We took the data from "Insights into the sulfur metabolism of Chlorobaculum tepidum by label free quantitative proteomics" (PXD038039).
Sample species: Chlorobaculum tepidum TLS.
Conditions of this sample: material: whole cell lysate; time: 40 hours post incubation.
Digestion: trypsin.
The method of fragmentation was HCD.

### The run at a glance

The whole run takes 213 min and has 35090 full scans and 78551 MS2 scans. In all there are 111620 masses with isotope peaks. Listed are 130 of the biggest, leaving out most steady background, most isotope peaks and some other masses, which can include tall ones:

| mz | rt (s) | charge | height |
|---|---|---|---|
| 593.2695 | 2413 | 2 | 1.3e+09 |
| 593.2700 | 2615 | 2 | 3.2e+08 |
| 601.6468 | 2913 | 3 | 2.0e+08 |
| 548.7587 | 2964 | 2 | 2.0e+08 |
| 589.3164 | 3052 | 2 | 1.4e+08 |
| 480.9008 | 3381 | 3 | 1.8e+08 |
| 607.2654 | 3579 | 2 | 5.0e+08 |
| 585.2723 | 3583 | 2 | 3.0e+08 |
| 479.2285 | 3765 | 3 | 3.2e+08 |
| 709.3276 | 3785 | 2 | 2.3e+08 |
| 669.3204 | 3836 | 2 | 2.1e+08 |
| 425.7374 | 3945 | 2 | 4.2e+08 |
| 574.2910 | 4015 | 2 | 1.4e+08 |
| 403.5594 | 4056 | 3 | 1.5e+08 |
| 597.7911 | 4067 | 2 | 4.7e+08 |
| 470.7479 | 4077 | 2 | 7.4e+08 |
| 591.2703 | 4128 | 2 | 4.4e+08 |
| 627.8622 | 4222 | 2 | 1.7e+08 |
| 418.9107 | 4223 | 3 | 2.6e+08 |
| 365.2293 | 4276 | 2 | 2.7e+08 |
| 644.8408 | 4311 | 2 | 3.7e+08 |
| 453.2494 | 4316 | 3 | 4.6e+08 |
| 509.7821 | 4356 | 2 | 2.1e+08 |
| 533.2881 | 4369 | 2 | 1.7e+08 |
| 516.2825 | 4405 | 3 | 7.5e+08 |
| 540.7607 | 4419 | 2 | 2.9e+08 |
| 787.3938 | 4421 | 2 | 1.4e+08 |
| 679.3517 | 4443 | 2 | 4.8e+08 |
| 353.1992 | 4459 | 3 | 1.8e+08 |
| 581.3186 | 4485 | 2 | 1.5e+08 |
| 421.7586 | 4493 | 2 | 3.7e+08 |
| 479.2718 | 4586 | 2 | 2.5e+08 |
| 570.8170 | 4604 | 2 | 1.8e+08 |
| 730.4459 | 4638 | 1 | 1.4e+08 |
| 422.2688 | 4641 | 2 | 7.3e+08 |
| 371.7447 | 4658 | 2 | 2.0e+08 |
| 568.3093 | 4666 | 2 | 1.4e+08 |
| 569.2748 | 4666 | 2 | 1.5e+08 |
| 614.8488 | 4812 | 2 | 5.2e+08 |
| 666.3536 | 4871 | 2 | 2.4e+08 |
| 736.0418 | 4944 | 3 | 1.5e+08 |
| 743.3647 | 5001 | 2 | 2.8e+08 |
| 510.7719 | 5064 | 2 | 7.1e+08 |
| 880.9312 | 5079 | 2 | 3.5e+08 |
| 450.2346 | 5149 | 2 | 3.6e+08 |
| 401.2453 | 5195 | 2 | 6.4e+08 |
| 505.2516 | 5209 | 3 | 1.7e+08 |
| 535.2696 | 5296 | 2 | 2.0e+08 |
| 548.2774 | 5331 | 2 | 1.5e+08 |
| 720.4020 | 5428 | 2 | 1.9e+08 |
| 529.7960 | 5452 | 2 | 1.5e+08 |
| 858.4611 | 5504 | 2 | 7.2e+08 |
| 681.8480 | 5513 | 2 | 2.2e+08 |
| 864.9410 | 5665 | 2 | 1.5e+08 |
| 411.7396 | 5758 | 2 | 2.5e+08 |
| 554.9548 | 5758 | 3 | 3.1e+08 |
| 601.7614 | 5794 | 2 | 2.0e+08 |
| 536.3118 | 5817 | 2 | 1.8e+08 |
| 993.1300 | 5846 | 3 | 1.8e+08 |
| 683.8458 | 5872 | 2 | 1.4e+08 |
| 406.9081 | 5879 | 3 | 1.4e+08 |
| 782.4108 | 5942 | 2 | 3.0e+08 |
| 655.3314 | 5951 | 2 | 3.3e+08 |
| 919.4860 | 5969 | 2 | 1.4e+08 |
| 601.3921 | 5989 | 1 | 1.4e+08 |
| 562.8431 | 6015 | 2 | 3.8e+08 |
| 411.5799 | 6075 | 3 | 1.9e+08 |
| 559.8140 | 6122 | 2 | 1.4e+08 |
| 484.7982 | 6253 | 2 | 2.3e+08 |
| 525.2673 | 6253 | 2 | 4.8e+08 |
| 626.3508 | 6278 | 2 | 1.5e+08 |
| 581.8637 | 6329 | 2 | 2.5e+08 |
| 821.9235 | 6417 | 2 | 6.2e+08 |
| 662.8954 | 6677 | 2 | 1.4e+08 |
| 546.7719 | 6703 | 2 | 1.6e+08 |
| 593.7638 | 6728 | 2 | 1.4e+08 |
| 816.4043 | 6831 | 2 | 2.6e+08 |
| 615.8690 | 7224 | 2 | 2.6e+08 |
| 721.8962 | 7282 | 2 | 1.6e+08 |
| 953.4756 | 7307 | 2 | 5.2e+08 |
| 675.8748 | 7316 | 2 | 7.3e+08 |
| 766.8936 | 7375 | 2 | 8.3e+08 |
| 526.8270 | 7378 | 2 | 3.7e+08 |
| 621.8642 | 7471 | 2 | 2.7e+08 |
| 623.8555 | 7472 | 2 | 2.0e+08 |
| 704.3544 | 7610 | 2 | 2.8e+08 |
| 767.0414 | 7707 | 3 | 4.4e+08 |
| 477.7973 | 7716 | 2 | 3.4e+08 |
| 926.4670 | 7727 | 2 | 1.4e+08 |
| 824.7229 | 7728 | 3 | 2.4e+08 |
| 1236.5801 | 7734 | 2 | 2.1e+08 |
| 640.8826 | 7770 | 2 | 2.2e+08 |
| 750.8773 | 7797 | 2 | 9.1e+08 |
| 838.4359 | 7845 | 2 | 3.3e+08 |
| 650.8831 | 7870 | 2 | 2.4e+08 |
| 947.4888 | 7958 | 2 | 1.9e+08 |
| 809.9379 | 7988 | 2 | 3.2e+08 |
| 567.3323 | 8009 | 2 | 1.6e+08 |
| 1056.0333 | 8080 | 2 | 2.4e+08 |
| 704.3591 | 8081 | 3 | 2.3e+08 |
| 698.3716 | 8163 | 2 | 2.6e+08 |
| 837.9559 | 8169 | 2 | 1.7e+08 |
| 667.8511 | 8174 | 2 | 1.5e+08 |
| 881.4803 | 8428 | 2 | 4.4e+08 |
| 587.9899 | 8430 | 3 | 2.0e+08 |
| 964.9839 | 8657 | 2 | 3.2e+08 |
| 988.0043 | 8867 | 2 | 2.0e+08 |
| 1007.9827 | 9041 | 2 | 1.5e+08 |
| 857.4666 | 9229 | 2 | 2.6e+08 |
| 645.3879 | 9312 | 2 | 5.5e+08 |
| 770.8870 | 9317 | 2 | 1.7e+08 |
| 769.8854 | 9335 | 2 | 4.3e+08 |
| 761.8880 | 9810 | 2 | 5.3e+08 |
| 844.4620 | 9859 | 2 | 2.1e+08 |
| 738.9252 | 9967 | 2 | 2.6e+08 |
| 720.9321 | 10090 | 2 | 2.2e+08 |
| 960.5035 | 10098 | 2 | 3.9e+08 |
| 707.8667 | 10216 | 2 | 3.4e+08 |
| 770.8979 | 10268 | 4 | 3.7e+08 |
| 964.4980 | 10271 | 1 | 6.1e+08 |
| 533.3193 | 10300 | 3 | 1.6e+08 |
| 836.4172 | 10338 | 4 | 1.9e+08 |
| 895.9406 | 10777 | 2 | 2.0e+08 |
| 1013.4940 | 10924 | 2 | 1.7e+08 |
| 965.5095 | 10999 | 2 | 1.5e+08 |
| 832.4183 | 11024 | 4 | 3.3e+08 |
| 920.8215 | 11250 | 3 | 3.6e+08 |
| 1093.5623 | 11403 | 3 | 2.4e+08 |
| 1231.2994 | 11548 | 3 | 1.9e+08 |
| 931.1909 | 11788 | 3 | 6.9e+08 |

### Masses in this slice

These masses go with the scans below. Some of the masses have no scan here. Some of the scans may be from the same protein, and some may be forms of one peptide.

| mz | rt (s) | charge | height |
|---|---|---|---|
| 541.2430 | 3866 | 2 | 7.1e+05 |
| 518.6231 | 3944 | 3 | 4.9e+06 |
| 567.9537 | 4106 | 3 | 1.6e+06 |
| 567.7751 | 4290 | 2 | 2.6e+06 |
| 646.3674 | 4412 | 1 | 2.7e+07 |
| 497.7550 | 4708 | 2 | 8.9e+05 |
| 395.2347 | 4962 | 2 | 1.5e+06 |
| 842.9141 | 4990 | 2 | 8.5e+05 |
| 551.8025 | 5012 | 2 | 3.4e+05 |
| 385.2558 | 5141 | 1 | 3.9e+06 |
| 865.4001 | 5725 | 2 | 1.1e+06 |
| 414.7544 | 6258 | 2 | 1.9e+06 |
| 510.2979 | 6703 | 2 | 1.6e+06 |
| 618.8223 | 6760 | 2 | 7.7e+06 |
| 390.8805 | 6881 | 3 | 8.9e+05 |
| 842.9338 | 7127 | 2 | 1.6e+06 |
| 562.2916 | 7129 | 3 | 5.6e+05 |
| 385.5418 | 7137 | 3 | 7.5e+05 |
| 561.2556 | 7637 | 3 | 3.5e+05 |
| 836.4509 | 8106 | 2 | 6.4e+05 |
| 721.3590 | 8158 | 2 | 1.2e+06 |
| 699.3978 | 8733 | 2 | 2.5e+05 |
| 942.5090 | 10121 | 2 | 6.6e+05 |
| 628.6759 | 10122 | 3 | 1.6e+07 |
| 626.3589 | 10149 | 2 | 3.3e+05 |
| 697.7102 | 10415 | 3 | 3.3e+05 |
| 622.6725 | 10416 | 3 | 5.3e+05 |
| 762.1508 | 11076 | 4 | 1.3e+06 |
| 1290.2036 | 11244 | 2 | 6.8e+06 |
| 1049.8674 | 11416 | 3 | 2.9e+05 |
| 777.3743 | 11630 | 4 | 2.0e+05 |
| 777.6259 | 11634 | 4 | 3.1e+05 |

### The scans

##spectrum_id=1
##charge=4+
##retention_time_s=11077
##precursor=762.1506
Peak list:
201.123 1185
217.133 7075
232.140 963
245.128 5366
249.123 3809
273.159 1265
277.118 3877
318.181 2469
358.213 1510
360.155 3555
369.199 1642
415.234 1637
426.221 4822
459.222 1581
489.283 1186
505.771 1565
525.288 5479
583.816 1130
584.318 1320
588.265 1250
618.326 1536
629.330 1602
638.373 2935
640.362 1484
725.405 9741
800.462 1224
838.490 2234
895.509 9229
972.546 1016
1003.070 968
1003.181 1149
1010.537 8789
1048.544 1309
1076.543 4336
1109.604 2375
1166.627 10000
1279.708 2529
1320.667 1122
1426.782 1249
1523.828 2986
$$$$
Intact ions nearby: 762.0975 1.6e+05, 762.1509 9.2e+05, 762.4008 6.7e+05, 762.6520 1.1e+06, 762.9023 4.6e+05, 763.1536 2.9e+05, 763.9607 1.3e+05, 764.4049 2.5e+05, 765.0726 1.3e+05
Best hit: GIFEPFDVEKFGGVPFLGVDGISIVGHGR
Posterior probability: 0.99
Other possibilities: none found
From: Phosphate acyltransferase (plsX, Q8KAP3)
Marked peaks: 232.140: y2, 369.199: y3, 426.221: y4, 525.288: y5, 638.373: y6, 725.405: y7, 838.490: y8, 895.509: y9, 1010.537: y10, 505.771: y10(2+), 1109.604: y11, 1166.627: y12, 583.816: y12(2+), 1279.708: y13, 640.362: y13(2+), 1426.782: y14, 1523.828: y15, 318.181: b3, 201.123: int IS, 217.133: int PF-CO, 245.128: int PF, 249.123: int FE-CO, 277.118: int FE, 358.213: int PFL, 360.155: int PFD, 415.234: int PFLG, 459.222: int PFDV, 588.265: int PFDVE, 629.330: int PFLGVD, 584.318: y12(2+) iso1

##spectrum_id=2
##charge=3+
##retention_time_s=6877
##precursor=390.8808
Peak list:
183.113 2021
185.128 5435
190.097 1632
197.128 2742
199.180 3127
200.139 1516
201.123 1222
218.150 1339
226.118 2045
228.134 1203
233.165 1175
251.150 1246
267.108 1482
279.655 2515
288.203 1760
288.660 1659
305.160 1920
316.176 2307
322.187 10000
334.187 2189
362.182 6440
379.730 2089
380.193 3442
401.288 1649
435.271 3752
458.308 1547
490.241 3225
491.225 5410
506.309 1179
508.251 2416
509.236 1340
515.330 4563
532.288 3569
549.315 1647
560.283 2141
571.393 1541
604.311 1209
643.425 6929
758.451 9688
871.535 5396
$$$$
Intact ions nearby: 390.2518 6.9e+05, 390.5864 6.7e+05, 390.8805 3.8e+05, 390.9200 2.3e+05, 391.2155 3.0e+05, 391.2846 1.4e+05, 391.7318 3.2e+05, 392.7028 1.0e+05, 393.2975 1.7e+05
Best hit: ELHEINLFR
Posterior probability: 0.99
Other possibilities: none found
From: DHH family protein (CT1181, Q8KD73)
Marked peaks: 322.187: y2, 435.271: y3, 549.315: y4, 380.193: b3, 509.236: b4, 305.160: y2-NH3, 532.288: y4-NH3, 362.182: b3-H2O, 491.225: b4-H2O, 604.311: b5-H2O
Probable co-eluting peptide: IAIIDKNILR [z=3] - 185.128: b2, 288.203: y2, 401.288: y3, 515.330: y4, 643.425: y5, 758.451: y6, 871.535: y7

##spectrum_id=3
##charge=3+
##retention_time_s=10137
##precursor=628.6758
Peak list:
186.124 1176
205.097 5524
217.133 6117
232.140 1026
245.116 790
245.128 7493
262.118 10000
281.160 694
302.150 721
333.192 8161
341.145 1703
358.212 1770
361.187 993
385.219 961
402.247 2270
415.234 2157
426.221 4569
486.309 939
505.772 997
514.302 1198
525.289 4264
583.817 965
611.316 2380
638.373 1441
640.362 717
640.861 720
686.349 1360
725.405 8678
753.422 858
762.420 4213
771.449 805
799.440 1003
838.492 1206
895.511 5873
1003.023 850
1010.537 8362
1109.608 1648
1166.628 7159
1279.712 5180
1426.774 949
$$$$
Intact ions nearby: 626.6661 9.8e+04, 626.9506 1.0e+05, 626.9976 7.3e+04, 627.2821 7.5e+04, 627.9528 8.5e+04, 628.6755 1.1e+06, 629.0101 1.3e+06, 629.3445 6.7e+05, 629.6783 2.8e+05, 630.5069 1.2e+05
Relative to scan 1, the neutral mass is about 1161.57 Da lighter. Recurring here: scan 1's y10, y10(2+), y11, y12, y12(2+), y13, y13(2+) and y14.
Best hit: FGGVPFLGVDGISIVGHGR
Posterior probability: 0.99
Other possibilities: none found
From: Phosphate acyltransferase (plsX, Q8KAP3)
Marked peaks: 232.140: y2, 426.221: y4, 525.289: y5, 638.373: y6, 725.405: y7, 838.492: y8, 895.511: y9, 1010.537: y10, 505.772: y10(2+), 1109.608: y11, 1166.628: y12, 583.817: y12(2+), 1279.712: y13, 640.362: y13(2+), 1426.774: y14, 762.420: y15(2+), 205.097: b2, 262.118: b3, 361.187: b4, 753.422: y15-H2O(2+), 333.192: a4, 217.133: int PF-CO, 245.128: int PF, 358.212: int PFL, 415.234: int PFLG, 514.302: int PFLGV, 640.861: y13(2+) iso1

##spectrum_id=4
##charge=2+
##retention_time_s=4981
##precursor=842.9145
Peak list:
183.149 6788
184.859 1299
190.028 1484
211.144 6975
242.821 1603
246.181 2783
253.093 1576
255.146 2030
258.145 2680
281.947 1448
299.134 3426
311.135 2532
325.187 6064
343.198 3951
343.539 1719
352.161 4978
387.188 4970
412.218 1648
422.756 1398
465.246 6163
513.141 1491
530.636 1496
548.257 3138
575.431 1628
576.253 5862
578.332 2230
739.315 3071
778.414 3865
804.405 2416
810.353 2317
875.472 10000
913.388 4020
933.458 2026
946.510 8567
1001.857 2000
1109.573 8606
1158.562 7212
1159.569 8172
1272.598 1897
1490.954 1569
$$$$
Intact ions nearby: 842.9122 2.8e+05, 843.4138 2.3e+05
Best hit: [Gln->pyro-Glu]-QAQAGHYAPAIQQYR
Posterior probability: 0.90
Other possibilities: none found
From: Tetratricopeptide repeat protein (CT0071, Q8KG97)
Marked peaks: 778.414: y6, 875.472: y7, 946.510: y8, 1109.573: y9, 311.135: b3, 576.253: b6, 739.315: b7, 810.353: b8, 465.246: y8-NH3(2+), 548.257: a6
Probable co-eluting peptide: NSPINPQETNDLDVK [z=2] - 246.181: y2, 299.134: b3, 412.218: b4, 804.405: y7, 933.458: y8, 1158.562: y10, 1272.598: y11

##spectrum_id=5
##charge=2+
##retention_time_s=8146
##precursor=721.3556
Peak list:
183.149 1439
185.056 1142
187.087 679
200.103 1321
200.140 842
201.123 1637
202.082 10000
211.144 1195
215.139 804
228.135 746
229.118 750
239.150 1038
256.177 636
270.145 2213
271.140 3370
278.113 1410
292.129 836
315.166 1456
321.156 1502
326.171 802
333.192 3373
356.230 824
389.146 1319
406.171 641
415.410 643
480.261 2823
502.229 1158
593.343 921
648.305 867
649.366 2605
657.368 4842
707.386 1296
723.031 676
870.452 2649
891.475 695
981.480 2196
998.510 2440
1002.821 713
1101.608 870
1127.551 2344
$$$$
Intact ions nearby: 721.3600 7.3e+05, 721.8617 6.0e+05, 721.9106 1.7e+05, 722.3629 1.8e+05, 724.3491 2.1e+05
Best hit: SNLEQYNLFWK
Posterior probability: 0.90
Other possibilities: none found
From: Tetratricopeptide repeat protein (CT0071, Q8KG97)
Marked peaks: 333.192: y2, 480.261: y3, 593.343: y4, 707.386: y5, 870.452: y6, 998.510: y7, 1127.551: y8, 202.082: b2, 315.166: b3, 981.480: y7-NH3, 185.056: b2-NH3, 200.140: int NL-CO, 228.135: int NL, 278.113: int YN, 292.129: int QY, 406.171: int QYN

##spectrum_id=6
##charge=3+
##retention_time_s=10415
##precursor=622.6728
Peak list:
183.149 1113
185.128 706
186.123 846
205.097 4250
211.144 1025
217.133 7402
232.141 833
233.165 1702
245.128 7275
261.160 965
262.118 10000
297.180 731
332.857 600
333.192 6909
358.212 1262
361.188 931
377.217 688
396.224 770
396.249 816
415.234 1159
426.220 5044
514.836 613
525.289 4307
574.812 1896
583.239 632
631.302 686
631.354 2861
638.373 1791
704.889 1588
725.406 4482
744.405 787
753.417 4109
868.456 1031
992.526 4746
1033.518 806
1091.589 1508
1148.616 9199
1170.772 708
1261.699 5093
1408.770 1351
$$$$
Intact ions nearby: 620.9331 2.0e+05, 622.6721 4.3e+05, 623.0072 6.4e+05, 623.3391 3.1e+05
Compared with scan 3, the neutral mass is about 18.01 Da lighter. The peaks in common include that scan's b2, b3, b4, y2, y4, y5, y6 and y7. Shifted by that mass, divided by the ion's charge: scan 3's y10 to 992.526, y11 to 1091.589, y12 to 1148.616, y12(2+) to 574.812, y13 to 1261.699.
Best hit: FGGVPFLGVD[Dehydrated]GISIVGHGR
Posterior probability: 0.85
Other possibilities: none found
From: Phosphate acyltransferase (plsX, Q8KAP3)
Marked peaks: 232.141: y2, 426.220: y4, 525.289: y5, 638.373: y6, 725.406: y7, 992.526: y10, 1091.589: y11, 1148.616: y12, 574.812: y12(2+), 1261.699: y13, 631.354: y13(2+), 1408.770: y14, 704.889: y14(2+), 753.417: y15(2+), 205.097: b2, 262.118: b3, 361.188: b4, 744.405: y15-H2O(2+), 333.192: a4, 217.133: int PF-CO, 233.165: int FL-CO, 245.128: int PF, 261.160: int FL, 358.212: int PFL, 415.234: int PFLG

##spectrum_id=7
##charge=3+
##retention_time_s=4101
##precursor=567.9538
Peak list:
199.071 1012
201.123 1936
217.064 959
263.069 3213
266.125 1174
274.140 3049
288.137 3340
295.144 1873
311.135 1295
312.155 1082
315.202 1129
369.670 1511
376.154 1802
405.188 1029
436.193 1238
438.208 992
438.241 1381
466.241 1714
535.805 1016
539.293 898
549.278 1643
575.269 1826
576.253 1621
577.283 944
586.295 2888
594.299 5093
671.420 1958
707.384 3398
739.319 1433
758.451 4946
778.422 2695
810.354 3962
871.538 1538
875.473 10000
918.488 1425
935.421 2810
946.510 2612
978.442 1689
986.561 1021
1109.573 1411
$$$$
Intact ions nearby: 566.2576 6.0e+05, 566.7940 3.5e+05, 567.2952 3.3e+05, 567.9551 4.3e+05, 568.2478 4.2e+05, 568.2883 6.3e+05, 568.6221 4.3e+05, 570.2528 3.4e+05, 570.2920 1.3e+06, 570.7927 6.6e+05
Compared with scan 4, the neutral mass is about 17.03 Da heavier. The peaks in common include scan 4's y6, y7, y8 and y9.
Best hit: QAQAGHYAPAIQQYR
Posterior probability: 0.99
Other possibilities: none found
From: Tetratricopeptide repeat protein (CT0071, Q8KG97)
Marked peaks: 466.241: y3, 594.299: y4, 707.384: y5, 778.422: y6, 875.473: y7, 438.241: y7(2+), 946.510: y8, 1109.573: y9, 311.135: b3-NH3, 438.208: b5-H2O, 575.269: b6-H2O, 576.253: b6-NH3, 288.137: b6-H2O(2+), 739.319: b7-NH3, 369.670: b7-H2O(2+), 810.354: b8-NH3, 405.188: b8-H2O(2+), 978.442: b10-NH3, 266.125: int AGH
Probable co-eluting peptide: M[Oxidation]DLSSLRPAK [z=2] - 263.069: b2, 315.202: y3, 376.154: b3, 671.420: y6, 758.451: y7, 871.538: y8, 986.561: y9

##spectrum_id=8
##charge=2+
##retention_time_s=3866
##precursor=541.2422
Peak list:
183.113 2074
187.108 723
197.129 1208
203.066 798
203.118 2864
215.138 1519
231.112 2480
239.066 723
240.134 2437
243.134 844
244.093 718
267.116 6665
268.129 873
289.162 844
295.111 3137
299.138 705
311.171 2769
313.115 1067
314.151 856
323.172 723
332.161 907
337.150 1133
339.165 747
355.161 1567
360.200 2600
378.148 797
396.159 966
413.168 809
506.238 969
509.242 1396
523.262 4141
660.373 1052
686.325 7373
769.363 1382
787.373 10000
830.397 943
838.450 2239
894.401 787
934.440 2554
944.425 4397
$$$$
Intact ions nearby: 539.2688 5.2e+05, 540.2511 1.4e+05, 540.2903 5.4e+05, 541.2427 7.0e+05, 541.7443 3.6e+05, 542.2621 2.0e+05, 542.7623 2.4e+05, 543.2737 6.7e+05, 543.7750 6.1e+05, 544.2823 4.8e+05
Best hit: M[Oxidation]FTYYANR
Posterior probability: 0.99
Other possibilities: none found
From: Muramoyltetrapeptide carboxypeptidase, putative (CT2236, Q8KAC7)
Marked peaks: 289.162: y2, 360.200: y3, 523.262: y4, 686.325: y5, 787.373: y6, 934.440: y7, 295.111: b2, 396.159: b3, 506.238: y4-NH3, 769.363: y6-H2O, 231.112: b2-CH4SO, 332.161: b3-CH4SO, 378.148: b3-H2O, 267.116: a2, 509.242: parent-CH4SO(2+)

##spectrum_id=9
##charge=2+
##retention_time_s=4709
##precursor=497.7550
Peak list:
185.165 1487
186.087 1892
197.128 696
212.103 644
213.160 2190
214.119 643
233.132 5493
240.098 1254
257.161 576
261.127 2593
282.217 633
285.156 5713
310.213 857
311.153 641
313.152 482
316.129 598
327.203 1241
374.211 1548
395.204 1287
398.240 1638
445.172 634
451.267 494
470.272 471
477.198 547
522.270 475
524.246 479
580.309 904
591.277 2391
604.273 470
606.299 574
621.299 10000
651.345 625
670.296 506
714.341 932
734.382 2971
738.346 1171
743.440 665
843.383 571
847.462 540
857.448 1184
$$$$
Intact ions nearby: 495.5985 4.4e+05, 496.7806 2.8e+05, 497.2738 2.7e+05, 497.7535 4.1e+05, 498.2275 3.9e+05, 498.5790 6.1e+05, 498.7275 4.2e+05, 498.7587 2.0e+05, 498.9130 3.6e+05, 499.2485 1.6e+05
Best hit: M[Oxidation]IIPEYGR
Posterior probability: 0.99
Other possibilities: none found
From: DHH family protein (CT1181, Q8KD73)
Marked peaks: 395.204: y3, 524.246: y4, 621.299: y5, 311.153: y5(2+), 734.382: y6, 847.462: y7, 261.127: b2, 374.211: b3, 604.273: y5-NH3, 197.128: b2-CH4SO, 310.213: b3-CH4SO, 233.132: a2

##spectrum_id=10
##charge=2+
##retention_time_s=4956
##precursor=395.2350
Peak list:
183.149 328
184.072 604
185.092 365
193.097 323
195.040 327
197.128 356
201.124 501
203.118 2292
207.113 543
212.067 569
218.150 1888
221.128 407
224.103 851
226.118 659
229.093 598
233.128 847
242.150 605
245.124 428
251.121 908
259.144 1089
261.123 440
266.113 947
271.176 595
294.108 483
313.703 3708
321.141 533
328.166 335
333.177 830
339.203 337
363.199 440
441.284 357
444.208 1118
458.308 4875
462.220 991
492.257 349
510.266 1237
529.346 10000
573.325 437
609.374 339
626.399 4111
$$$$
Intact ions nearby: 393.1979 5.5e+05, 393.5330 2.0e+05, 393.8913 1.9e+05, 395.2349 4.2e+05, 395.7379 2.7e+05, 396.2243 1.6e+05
Best hit: YPAGLLR
Posterior probability: 0.98
Other possibilities: none found
From: Tetratricopeptide repeat protein (CT0071, Q8KG97)
Marked peaks: 458.308: y4, 529.346: y5, 626.399: y6, 313.703: y6(2+), 261.123: b2, 271.176: y2-NH3, 441.284: y4-NH3, 609.374: y6-NH3, 233.128: a2, 226.118: int PAG, 242.150: int AGL, 339.203: int PAGL

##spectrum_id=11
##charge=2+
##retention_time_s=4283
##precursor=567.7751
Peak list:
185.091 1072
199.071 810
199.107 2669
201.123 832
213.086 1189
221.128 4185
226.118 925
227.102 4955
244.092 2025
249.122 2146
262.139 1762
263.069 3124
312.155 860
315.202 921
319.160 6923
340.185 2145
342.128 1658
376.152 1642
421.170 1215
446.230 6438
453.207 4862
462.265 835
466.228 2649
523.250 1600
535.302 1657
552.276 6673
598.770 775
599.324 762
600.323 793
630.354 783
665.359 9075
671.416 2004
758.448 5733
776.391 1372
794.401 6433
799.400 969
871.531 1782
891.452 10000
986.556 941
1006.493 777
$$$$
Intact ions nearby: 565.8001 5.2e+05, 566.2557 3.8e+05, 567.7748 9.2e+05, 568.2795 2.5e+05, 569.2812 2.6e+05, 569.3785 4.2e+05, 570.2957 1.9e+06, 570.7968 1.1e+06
Best hit: GADPELVYDR
Posterior probability: 0.99
Other possibilities: none found
From: DHH family protein (CT1181, Q8KD73)
Marked peaks: 453.207: y3, 552.276: y4, 665.359: y5, 794.401: y6, 891.452: y7, 446.230: y7(2+), 244.092: b3, 776.391: y6-H2O, 185.091: int DP-CO, 199.107: int PE-CO, 213.086: int DP, 227.102: int PE, 340.185: int PEL, 342.128: int DPE

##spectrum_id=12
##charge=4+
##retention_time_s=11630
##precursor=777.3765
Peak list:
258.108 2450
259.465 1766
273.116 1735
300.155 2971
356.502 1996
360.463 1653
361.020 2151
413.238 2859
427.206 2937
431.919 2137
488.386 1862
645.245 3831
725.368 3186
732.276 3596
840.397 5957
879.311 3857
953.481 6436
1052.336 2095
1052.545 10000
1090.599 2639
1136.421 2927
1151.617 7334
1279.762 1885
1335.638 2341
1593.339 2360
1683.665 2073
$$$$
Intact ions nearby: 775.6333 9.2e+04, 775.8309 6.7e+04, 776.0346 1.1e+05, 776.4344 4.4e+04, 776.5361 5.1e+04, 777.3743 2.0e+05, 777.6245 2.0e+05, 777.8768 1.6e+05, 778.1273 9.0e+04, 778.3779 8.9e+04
Best hit: DRDEESM[Oxidation]QEFFLADLLVVLDANLHDR
Posterior probability: 0.90
Other possibilities: none found
From: DHH family protein (CT1181, Q8KD73)
Marked peaks: 427.206: y3, 725.368: y6, 840.397: y7, 953.481: y8, 1052.545: y9, 1151.617: y10, 645.245: b5, 732.276: b6, 879.311: b7, 1136.421: b9, 273.116: y2-NH3, 258.108: int QE, 300.155: int LAD, 413.238: int LADL

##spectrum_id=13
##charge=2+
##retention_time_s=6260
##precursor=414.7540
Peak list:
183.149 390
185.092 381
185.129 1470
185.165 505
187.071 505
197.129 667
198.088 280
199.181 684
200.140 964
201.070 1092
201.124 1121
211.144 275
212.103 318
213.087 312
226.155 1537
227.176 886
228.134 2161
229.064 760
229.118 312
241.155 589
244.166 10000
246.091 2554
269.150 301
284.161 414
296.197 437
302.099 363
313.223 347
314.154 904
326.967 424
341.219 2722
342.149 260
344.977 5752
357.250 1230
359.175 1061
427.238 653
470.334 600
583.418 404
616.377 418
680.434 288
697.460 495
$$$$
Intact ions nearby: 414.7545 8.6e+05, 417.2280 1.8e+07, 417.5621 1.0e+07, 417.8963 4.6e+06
Best hit: MNILIPK
Posterior probability: 0.99
Other possibilities: none found
From: Muramoyltetrapeptide carboxypeptidase, putative (CT2236, Q8KAC7)
Marked peaks: 244.166: y2, 357.250: y3, 470.334: y4, 583.418: y5, 697.460: y6, 246.091: b2, 359.175: b3, 226.155: y2-H2O, 680.434: y6-NH3, 229.064: b2-NH3, 342.149: b3-NH3, 341.219: int NIL

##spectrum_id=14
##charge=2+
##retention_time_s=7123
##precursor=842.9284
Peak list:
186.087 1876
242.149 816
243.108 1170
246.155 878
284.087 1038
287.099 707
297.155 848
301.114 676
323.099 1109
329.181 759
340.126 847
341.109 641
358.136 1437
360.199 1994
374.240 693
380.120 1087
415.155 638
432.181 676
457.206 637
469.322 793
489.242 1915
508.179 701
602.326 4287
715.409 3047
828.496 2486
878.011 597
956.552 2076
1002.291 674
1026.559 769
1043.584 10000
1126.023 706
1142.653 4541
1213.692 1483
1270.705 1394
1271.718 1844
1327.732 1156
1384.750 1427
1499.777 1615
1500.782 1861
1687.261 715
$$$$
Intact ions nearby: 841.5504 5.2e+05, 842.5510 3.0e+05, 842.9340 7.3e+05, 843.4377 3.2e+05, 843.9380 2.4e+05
Best hit: GQDGGGAVSQLILENAR
Posterior probability: 0.90
Other possibilities: none found
From: Tetratricopeptide repeat protein (CT0071, Q8KG97)
Marked peaks: 246.155: y2, 360.199: y3, 489.242: y4, 602.326: y5, 715.409: y6, 828.496: y7, 956.552: y8, 1043.584: y9, 1142.653: y10, 1213.692: y11, 1270.705: y12, 1327.732: y13, 1384.750: y14, 1499.777: y15, 186.087: b2, 301.114: b3, 358.136: b4, 415.155: b5, 1026.559: y9-NH3, 284.087: b3-NH3, 340.126: b4-H2O, 341.109: b4-NH3, 242.149: int QL, 243.108: int GGGA, 287.099: int DGGG, 329.181: int SQL, 1271.718: y12 iso1, 1500.782: y15 iso1

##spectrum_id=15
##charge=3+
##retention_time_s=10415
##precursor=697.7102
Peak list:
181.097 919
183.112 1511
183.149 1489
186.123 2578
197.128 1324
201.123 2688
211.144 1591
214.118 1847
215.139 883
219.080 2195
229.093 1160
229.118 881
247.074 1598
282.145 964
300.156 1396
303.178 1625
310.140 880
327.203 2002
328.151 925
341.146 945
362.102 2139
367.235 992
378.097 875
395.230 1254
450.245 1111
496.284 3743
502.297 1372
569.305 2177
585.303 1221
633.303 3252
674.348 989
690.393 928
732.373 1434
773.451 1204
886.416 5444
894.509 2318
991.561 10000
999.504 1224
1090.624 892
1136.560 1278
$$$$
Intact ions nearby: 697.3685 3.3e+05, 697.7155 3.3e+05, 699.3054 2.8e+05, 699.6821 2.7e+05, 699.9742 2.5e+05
Best hit: EVAIFNPTEVPPNYLFLK
Posterior probability: 0.90
Other possibilities: none found
From: DHH family protein (CT1181, Q8KD73)
Marked peaks: 894.509: y7, 991.561: y8, 496.284: y8(2+), 1090.624: y9, 229.118: b2, 300.156: b3, 674.348: b6, 282.145: b3-H2O, 395.230: b4-H2O, 201.123: a2, 310.140: int PTE-H2O, 328.151: int PTE, 585.303: int PPNYL, 732.373: int PPNYLF

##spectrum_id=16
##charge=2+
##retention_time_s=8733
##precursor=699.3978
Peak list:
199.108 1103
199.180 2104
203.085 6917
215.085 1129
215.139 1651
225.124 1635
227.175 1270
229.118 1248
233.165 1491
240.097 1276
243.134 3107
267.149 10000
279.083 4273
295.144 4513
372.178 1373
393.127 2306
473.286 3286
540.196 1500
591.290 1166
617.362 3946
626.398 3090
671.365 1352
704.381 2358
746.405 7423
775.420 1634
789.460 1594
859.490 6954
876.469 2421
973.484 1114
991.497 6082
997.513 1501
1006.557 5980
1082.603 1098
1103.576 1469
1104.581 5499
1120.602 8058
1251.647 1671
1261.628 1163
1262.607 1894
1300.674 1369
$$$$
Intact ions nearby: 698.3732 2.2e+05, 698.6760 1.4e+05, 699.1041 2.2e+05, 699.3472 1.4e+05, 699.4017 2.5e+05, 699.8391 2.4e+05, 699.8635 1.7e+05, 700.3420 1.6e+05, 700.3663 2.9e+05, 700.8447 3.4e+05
Best hit: [Gln->pyro-Glu]-QLLDRYPAGLLR
Posterior probability: 0.90
Other possibilities: none found
From: Tetratricopeptide repeat protein (CT0071, Q8KG97)
Marked peaks: 626.398: y6, 789.460: y7, 473.286: y8(2+), 225.124: b2, 997.513: b9
Probable co-eluting peptide: FFIDTASLDEIK [z=2] - 295.144: b2, 704.381: y6, 775.420: y7, 876.469: y8, 991.497: y9, 1104.581: y10, 1251.647: y11

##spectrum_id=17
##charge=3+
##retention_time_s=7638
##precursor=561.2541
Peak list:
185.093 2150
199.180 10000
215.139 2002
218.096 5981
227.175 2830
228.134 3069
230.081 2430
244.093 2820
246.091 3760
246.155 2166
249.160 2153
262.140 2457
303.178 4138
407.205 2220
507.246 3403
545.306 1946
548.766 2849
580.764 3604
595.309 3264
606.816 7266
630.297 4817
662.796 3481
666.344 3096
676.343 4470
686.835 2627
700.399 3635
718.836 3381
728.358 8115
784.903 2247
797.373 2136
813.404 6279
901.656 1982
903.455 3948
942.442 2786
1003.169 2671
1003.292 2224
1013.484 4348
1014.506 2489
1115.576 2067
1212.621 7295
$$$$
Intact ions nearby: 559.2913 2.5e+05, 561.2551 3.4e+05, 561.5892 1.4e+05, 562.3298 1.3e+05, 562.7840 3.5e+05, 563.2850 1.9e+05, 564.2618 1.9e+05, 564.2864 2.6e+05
Best hit: NMIYM[Oxidation]AEHMIEQR
Posterior probability: 0.99
Other possibilities: none found
From: Phosphate acyltransferase (plsX, Q8KAP3)
Marked peaks: 303.178: y2, 545.306: y4, 676.343: y5, 813.404: y6, 407.205: y6(2+), 942.442: y7, 1013.484: y8, 507.246: y8(2+), 580.764: y9(2+), 718.836: y11(2+), 246.091: b2, 548.766: y9-CH4SO(2+), 686.835: y11-CH4SO(2+), 218.096: a2

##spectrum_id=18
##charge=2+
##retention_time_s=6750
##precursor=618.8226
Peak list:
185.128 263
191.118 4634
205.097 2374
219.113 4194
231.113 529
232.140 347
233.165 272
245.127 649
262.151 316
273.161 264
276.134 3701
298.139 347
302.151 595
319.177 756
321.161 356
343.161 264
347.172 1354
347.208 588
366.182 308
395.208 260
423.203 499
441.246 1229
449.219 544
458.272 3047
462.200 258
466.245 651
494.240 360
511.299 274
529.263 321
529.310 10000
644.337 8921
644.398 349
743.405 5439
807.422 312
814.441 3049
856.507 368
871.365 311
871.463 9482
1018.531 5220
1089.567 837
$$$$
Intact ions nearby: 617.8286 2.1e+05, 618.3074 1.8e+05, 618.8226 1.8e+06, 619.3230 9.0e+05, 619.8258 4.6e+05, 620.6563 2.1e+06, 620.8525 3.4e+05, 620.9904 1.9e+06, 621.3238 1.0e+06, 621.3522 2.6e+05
Best hit: FAFGAVDAPVSR
Posterior probability: 0.99
Other possibilities: none found
From: Muramoyltetrapeptide carboxypeptidase, putative (CT2236, Q8KAC7)
Marked peaks: 262.151: y2, 458.272: y4, 529.310: y5, 644.337: y6, 743.405: y7, 814.441: y8, 871.463: y9, 1018.531: y10, 1089.567: y11, 219.113: b2, 366.182: b3, 423.203: b4, 494.240: b5, 245.127: y2-NH3, 441.246: y4-NH3, 511.299: y5-H2O, 191.118: a2, 395.208: a4, 466.245: a5, 205.097: int FG, 276.134: int AFG, 343.161: int GAVD, 347.172: int AFGA

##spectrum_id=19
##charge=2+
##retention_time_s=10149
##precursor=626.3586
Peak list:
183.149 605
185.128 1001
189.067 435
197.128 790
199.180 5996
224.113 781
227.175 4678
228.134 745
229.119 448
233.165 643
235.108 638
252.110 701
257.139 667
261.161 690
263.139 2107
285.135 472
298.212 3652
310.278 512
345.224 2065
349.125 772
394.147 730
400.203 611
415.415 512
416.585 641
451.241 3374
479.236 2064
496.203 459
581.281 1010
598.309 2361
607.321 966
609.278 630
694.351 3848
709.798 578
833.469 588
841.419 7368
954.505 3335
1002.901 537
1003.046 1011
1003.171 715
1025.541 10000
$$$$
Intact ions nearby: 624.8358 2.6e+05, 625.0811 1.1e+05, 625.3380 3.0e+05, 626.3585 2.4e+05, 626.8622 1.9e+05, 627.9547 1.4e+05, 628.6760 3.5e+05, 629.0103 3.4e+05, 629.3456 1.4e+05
Best hit: LIALFSFDAVR
Posterior probability: 0.99
Other possibilities: none found
From: Tetratricopeptide repeat protein (CT0071, Q8KG97)
Marked peaks: 345.224: y3, 607.321: y5, 694.351: y6, 841.419: y7, 954.505: y8, 1025.541: y9, 227.175: b2, 298.212: b3, 199.180: a2, 185.128: int IA, 233.165: int LF-CO, 235.108: int FS, 261.161: int LF

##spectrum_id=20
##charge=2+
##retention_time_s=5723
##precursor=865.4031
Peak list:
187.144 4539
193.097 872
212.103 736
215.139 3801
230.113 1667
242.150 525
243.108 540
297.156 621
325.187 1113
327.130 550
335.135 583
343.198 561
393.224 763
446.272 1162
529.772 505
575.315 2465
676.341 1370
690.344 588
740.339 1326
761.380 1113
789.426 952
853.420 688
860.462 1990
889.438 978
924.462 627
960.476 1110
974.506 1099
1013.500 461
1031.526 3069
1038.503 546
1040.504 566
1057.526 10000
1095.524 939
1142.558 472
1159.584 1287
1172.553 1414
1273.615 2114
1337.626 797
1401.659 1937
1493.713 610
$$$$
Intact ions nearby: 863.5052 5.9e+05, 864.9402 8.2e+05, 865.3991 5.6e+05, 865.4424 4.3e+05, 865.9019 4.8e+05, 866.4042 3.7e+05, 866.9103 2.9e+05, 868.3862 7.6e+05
Best hit: TAGYNQGNALAM[Oxidation]EAFR
Posterior probability: 0.90
Other possibilities: none found
From: Tetratricopeptide repeat protein (CT0071, Q8KG97)
Marked peaks: 393.224: y3, 740.339: y6, 853.420: y7, 924.462: y8, 1038.503: y9, 1095.524: y10, 1337.626: y12, 230.113: b3, 676.341: y6-CH4SO, 789.426: y7-CH4SO, 860.462: y8-CH4SO, 974.506: y9-CH4SO, 1031.526: y10-CH4SO, 1159.584: y11-CH4SO, 1493.713: y14-CH4SO, 212.103: b3-H2O
Probable co-eluting peptide: TLIGATDPAQADEGTIR [z=2] - 215.139: b2, 446.272: y4, 575.315: y5, 690.344: y6, 761.380: y7, 889.438: y8, 960.476: y9, 1057.526: y10, 1172.553: y11, 1401.659: y14

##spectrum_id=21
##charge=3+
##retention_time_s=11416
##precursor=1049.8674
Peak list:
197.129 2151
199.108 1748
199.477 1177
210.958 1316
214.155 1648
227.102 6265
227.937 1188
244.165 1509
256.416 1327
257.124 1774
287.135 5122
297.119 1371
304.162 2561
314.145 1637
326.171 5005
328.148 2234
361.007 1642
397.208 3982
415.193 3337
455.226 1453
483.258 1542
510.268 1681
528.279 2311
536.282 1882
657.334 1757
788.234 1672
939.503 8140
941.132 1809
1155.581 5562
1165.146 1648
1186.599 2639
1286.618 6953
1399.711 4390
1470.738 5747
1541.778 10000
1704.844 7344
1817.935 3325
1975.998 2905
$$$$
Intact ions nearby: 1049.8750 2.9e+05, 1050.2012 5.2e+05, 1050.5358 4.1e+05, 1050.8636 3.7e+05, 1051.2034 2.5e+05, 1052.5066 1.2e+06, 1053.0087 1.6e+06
Best hit: TGQQLFTPEVASALYAAIMTDTGSFRFPK
Posterior probability: 0.99
Other possibilities: none found
From: DHH family protein (CT1181, Q8KD73)
Marked peaks: 244.165: y2, 939.503: y8, 1155.581: y10, 1286.618: y11, 1399.711: y12, 1470.738: y13, 1541.778: y14, 1704.844: y15, 1817.935: y16, 1975.998: y18, 1186.599: y22(2+), 287.135: b3, 415.193: b4, 528.279: b5, 510.268: b5-H2O, 657.334: b6-H2O, 199.108: int TP, 227.102: int PE, 257.124: int QQ, 314.145: int GQQ, 326.171: int PEV, 328.148: int TPE, 397.208: int PEVA

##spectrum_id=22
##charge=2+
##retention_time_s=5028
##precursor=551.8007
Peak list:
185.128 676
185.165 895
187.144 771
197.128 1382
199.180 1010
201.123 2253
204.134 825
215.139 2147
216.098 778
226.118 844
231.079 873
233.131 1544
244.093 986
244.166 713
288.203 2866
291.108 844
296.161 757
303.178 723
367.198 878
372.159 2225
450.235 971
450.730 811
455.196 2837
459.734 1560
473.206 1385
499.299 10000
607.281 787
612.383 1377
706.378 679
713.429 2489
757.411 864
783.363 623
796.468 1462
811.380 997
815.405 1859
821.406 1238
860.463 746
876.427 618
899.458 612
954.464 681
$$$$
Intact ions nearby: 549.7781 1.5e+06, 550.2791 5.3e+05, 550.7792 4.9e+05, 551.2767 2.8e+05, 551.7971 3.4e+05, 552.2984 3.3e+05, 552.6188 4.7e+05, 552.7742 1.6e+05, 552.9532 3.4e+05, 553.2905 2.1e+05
Best hit: ELM[Oxidation]TLPVGAR
Posterior probability: 0.99
Other possibilities: none found
From: Muramoyltetrapeptide carboxypeptidase, putative (CT2236, Q8KAC7)
Marked peaks: 303.178: y3, 499.299: y5, 612.383: y6, 713.429: y7, 860.463: y8, 796.468: y8-CH4SO, 372.159: b3-H2O, 473.206: b4-H2O, 215.139: a2

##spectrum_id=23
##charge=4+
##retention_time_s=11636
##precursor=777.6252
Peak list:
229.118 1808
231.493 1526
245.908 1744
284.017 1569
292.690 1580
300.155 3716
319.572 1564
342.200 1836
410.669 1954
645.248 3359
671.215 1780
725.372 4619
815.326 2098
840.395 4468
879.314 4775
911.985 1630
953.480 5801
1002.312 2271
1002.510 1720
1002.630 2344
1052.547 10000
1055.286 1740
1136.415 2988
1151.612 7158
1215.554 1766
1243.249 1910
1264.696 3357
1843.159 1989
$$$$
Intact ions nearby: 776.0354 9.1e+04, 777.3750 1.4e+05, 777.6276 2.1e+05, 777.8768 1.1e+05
Best hit: DRDEESM[Oxidation]QEFFLADLLVVLDANLHDR as its M+1 isotope
Posterior probability: 0.90
Other possibilities: none found
From: DHH family protein (CT1181, Q8KD73)
Marked peaks: 725.372: y6, 840.395: y7, 953.480: y8, 1052.547: y9, 1151.612: y10, 1264.696: y11, 645.248: b5, 879.314: b7, 1136.415: b9, 229.118: int DL, 300.155: int LAD, 342.200: int DLL

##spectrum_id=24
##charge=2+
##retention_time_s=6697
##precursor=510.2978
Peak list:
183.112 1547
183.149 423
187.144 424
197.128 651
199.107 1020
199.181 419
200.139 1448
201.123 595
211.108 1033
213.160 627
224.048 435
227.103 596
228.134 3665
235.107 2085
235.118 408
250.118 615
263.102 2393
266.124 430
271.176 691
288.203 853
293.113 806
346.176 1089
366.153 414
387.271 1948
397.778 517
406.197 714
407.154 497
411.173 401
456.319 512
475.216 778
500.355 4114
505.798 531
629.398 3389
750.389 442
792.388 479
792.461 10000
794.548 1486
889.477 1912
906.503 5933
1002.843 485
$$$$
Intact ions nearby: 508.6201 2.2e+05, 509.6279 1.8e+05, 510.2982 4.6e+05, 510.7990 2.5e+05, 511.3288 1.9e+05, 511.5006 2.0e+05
Best hit: INYEIVLR
Posterior probability: 0.99
Other possibilities: none found
From: Tetratricopeptide repeat protein (CT0071, Q8KG97)
Marked peaks: 288.203: y2, 387.271: y3, 500.355: y4, 629.398: y5, 792.461: y6, 906.503: y7, 228.134: b2, 271.176: y2-NH3, 889.477: y7-NH3, 211.108: b2-NH3, 200.139: a2, 213.160: int IV, 293.113: int YE, 406.197: int YEI, 407.154: int NYE

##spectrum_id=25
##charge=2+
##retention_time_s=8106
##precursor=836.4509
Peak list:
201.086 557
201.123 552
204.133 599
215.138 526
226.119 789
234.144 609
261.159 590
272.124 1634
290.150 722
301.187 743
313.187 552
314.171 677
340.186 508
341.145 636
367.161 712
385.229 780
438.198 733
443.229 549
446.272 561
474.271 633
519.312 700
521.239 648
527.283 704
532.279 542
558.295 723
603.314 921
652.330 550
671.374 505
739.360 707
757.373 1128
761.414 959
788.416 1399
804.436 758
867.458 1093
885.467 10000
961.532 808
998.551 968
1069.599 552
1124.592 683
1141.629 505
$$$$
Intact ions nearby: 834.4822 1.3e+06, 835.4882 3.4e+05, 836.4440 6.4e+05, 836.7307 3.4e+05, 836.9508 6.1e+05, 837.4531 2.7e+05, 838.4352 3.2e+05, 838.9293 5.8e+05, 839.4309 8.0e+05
Best hit: AAELFAALPPGDATLSK
Posterior probability: 0.99
Other possibilities: none found
From: Tetratricopeptide repeat protein (CT0071, Q8KG97)
Marked peaks: 234.144: y2, 519.312: y5, 788.416: y8, 885.467: y9, 998.551: y10, 272.124: b3, 532.279: b5, 603.314: b6, 867.458: y9-H2O, 201.086: int AE, 215.138: int TL, 261.159: int LF, 290.150: int FAA, 314.171: int AEL, 341.145: int PGDA, 367.161: int PPGD, 438.198: int PPGDA
Probable co-eluting peptide: VTEDSADTSVNTYYSIDSIASIR [z=3] - 201.123: b2, 446.272: y4, 761.414: y7, 961.532: y9, 1124.592: y10

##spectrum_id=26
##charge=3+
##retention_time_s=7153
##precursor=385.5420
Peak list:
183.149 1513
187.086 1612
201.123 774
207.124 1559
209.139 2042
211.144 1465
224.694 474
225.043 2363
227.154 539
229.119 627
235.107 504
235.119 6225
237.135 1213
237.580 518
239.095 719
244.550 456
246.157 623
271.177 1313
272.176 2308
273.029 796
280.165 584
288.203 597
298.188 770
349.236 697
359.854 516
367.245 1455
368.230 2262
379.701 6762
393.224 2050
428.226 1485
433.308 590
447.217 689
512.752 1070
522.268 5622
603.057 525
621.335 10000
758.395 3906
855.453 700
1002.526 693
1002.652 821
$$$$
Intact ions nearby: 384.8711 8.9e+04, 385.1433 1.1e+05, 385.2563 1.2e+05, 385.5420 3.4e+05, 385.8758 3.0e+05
Best hit: LWPHVEFAR
Posterior probability: 0.99
Other possibilities: none found
From: DHH family protein (CT1181, Q8KD73)
Marked peaks: 246.157: y2, 393.224: y3, 522.268: y4, 621.335: y5, 758.395: y6, 379.701: y6(2+), 855.453: y7, 428.226: y7(2+), 512.752: y8-NH3(2+), 272.176: a2, 201.123: int VE-CO, 207.124: int PH-CO, 209.139: int HV-CO, 229.119: int VE, 235.119: int PH, 237.135: int HV

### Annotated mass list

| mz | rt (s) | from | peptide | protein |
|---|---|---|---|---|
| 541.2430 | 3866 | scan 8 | M[Oxidation]FTYYANR | Muramoyltetrapeptide carboxypeptidase, putative (Q8KAC7) |
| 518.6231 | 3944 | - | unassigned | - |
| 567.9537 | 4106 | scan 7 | QAQAGHYAPAIQQYR | Tetratricopeptide repeat protein (Q8KG97) |
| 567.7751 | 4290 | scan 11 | GADPELVYDR | DHH family protein (Q8KD73) |
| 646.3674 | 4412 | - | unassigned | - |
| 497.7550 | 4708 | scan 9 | M[Oxidation]IIPEYGR | DHH family protein (Q8KD73) |
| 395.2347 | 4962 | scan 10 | YPAGLLR | Tetratricopeptide repeat protein (Q8KG97) |
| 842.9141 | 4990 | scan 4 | [Gln->pyro-Glu]-QAQAGHYAPAIQQYR | Tetratricopeptide repeat protein (Q8KG97) |
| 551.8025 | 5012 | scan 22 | ELM[Oxidation]TLPVGAR | Muramoyltetrapeptide carboxypeptidase, putative (Q8KAC7) |
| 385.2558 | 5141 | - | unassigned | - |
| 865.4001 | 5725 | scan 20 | TAGYNQGNALAM[Oxidation]EAFR | Tetratricopeptide repeat protein (Q8KG97) |
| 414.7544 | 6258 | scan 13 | MNILIPK | Muramoyltetrapeptide carboxypeptidase, putative (Q8KAC7) |
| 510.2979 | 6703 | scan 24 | INYEIVLR | Tetratricopeptide repeat protein (Q8KG97) |
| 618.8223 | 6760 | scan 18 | FAFGAVDAPVSR | Muramoyltetrapeptide carboxypeptidase, putative (Q8KAC7) |
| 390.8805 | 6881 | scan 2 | ELHEINLFR | DHH family protein (Q8KD73) |
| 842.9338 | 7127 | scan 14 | GQDGGGAVSQLILENAR | Tetratricopeptide repeat protein (Q8KG97) |
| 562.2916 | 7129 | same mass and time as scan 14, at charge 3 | GQDGGGAVSQLILENAR | Tetratricopeptide repeat protein (Q8KG97) |
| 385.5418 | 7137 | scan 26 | LWPHVEFAR | DHH family protein (Q8KD73) |
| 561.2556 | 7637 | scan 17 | NMIYM[Oxidation]AEHMIEQR | plsX |
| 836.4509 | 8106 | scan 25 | AAELFAALPPGDATLSK | Tetratricopeptide repeat protein (Q8KG97) |
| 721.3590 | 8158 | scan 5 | SNLEQYNLFWK | Tetratricopeptide repeat protein (Q8KG97) |
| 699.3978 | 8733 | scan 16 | [Gln->pyro-Glu]-QLLDRYPAGLLR | Tetratricopeptide repeat protein (Q8KG97) |
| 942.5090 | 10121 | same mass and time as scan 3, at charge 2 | FGGVPFLGVDGISIVGHGR | plsX |
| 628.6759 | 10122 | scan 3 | FGGVPFLGVDGISIVGHGR | plsX |
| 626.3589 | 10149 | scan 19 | LIALFSFDAVR | Tetratricopeptide repeat protein (Q8KG97) |
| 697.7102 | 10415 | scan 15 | EVAIFNPTEVPPNYLFLK | DHH family protein (Q8KD73) |
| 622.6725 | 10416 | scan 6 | FGGVPFLGVD[Dehydrated]GISIVGHGR | plsX |
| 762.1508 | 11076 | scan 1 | GIFEPFDVEKFGGVPFLGVDGISIVGHGR | plsX |
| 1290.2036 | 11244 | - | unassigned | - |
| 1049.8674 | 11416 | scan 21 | TGQQLFTPEVASALYAAIMTDTGSFRFPK | DHH family protein (Q8KD73) |
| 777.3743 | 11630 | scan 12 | DRDEESM[Oxidation]QEFFLADLLVVLDANLHDR | DHH family protein (Q8KD73) |
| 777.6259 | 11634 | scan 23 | DRDEESM[Oxidation]QEFFLADLLVVLDANLHDR as its M+1 isotope | DHH family protein (Q8KD73) |

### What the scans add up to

- Scans 1, 3, 6 and 17: 3 peptides of Phosphate acyltransferase (plsX, Q8KAP3). These scans cover residues 273-301 and 309-321 of its 331 residues.
- Scans 2, 9, 11, 12, 15, 21, 23 and 26: 7 peptides of DHH family protein (CT1181, Q8KD73). These scans cover residues 1-8, 57-109, 113-121, 168-196 and 212-221 of its 353 residues.
- Scans 4, 5, 7, 10, 14, 16, 19, 20, 24 and 25: 9 peptides of Tetratricopeptide repeat protein (CT0071, Q8KG97). These scans cover residues 8-29, 33-59, 79-111, 144-151 and 173-189 of its 215 residues.
- Scans 8, 13, 18 and 22: 4 peptides of Muramoyltetrapeptide carboxypeptidase, putative (CT2236, Q8KAC7). These scans cover residues 1-7, 260-267, 285-294 and 304-315 of its 315 residues.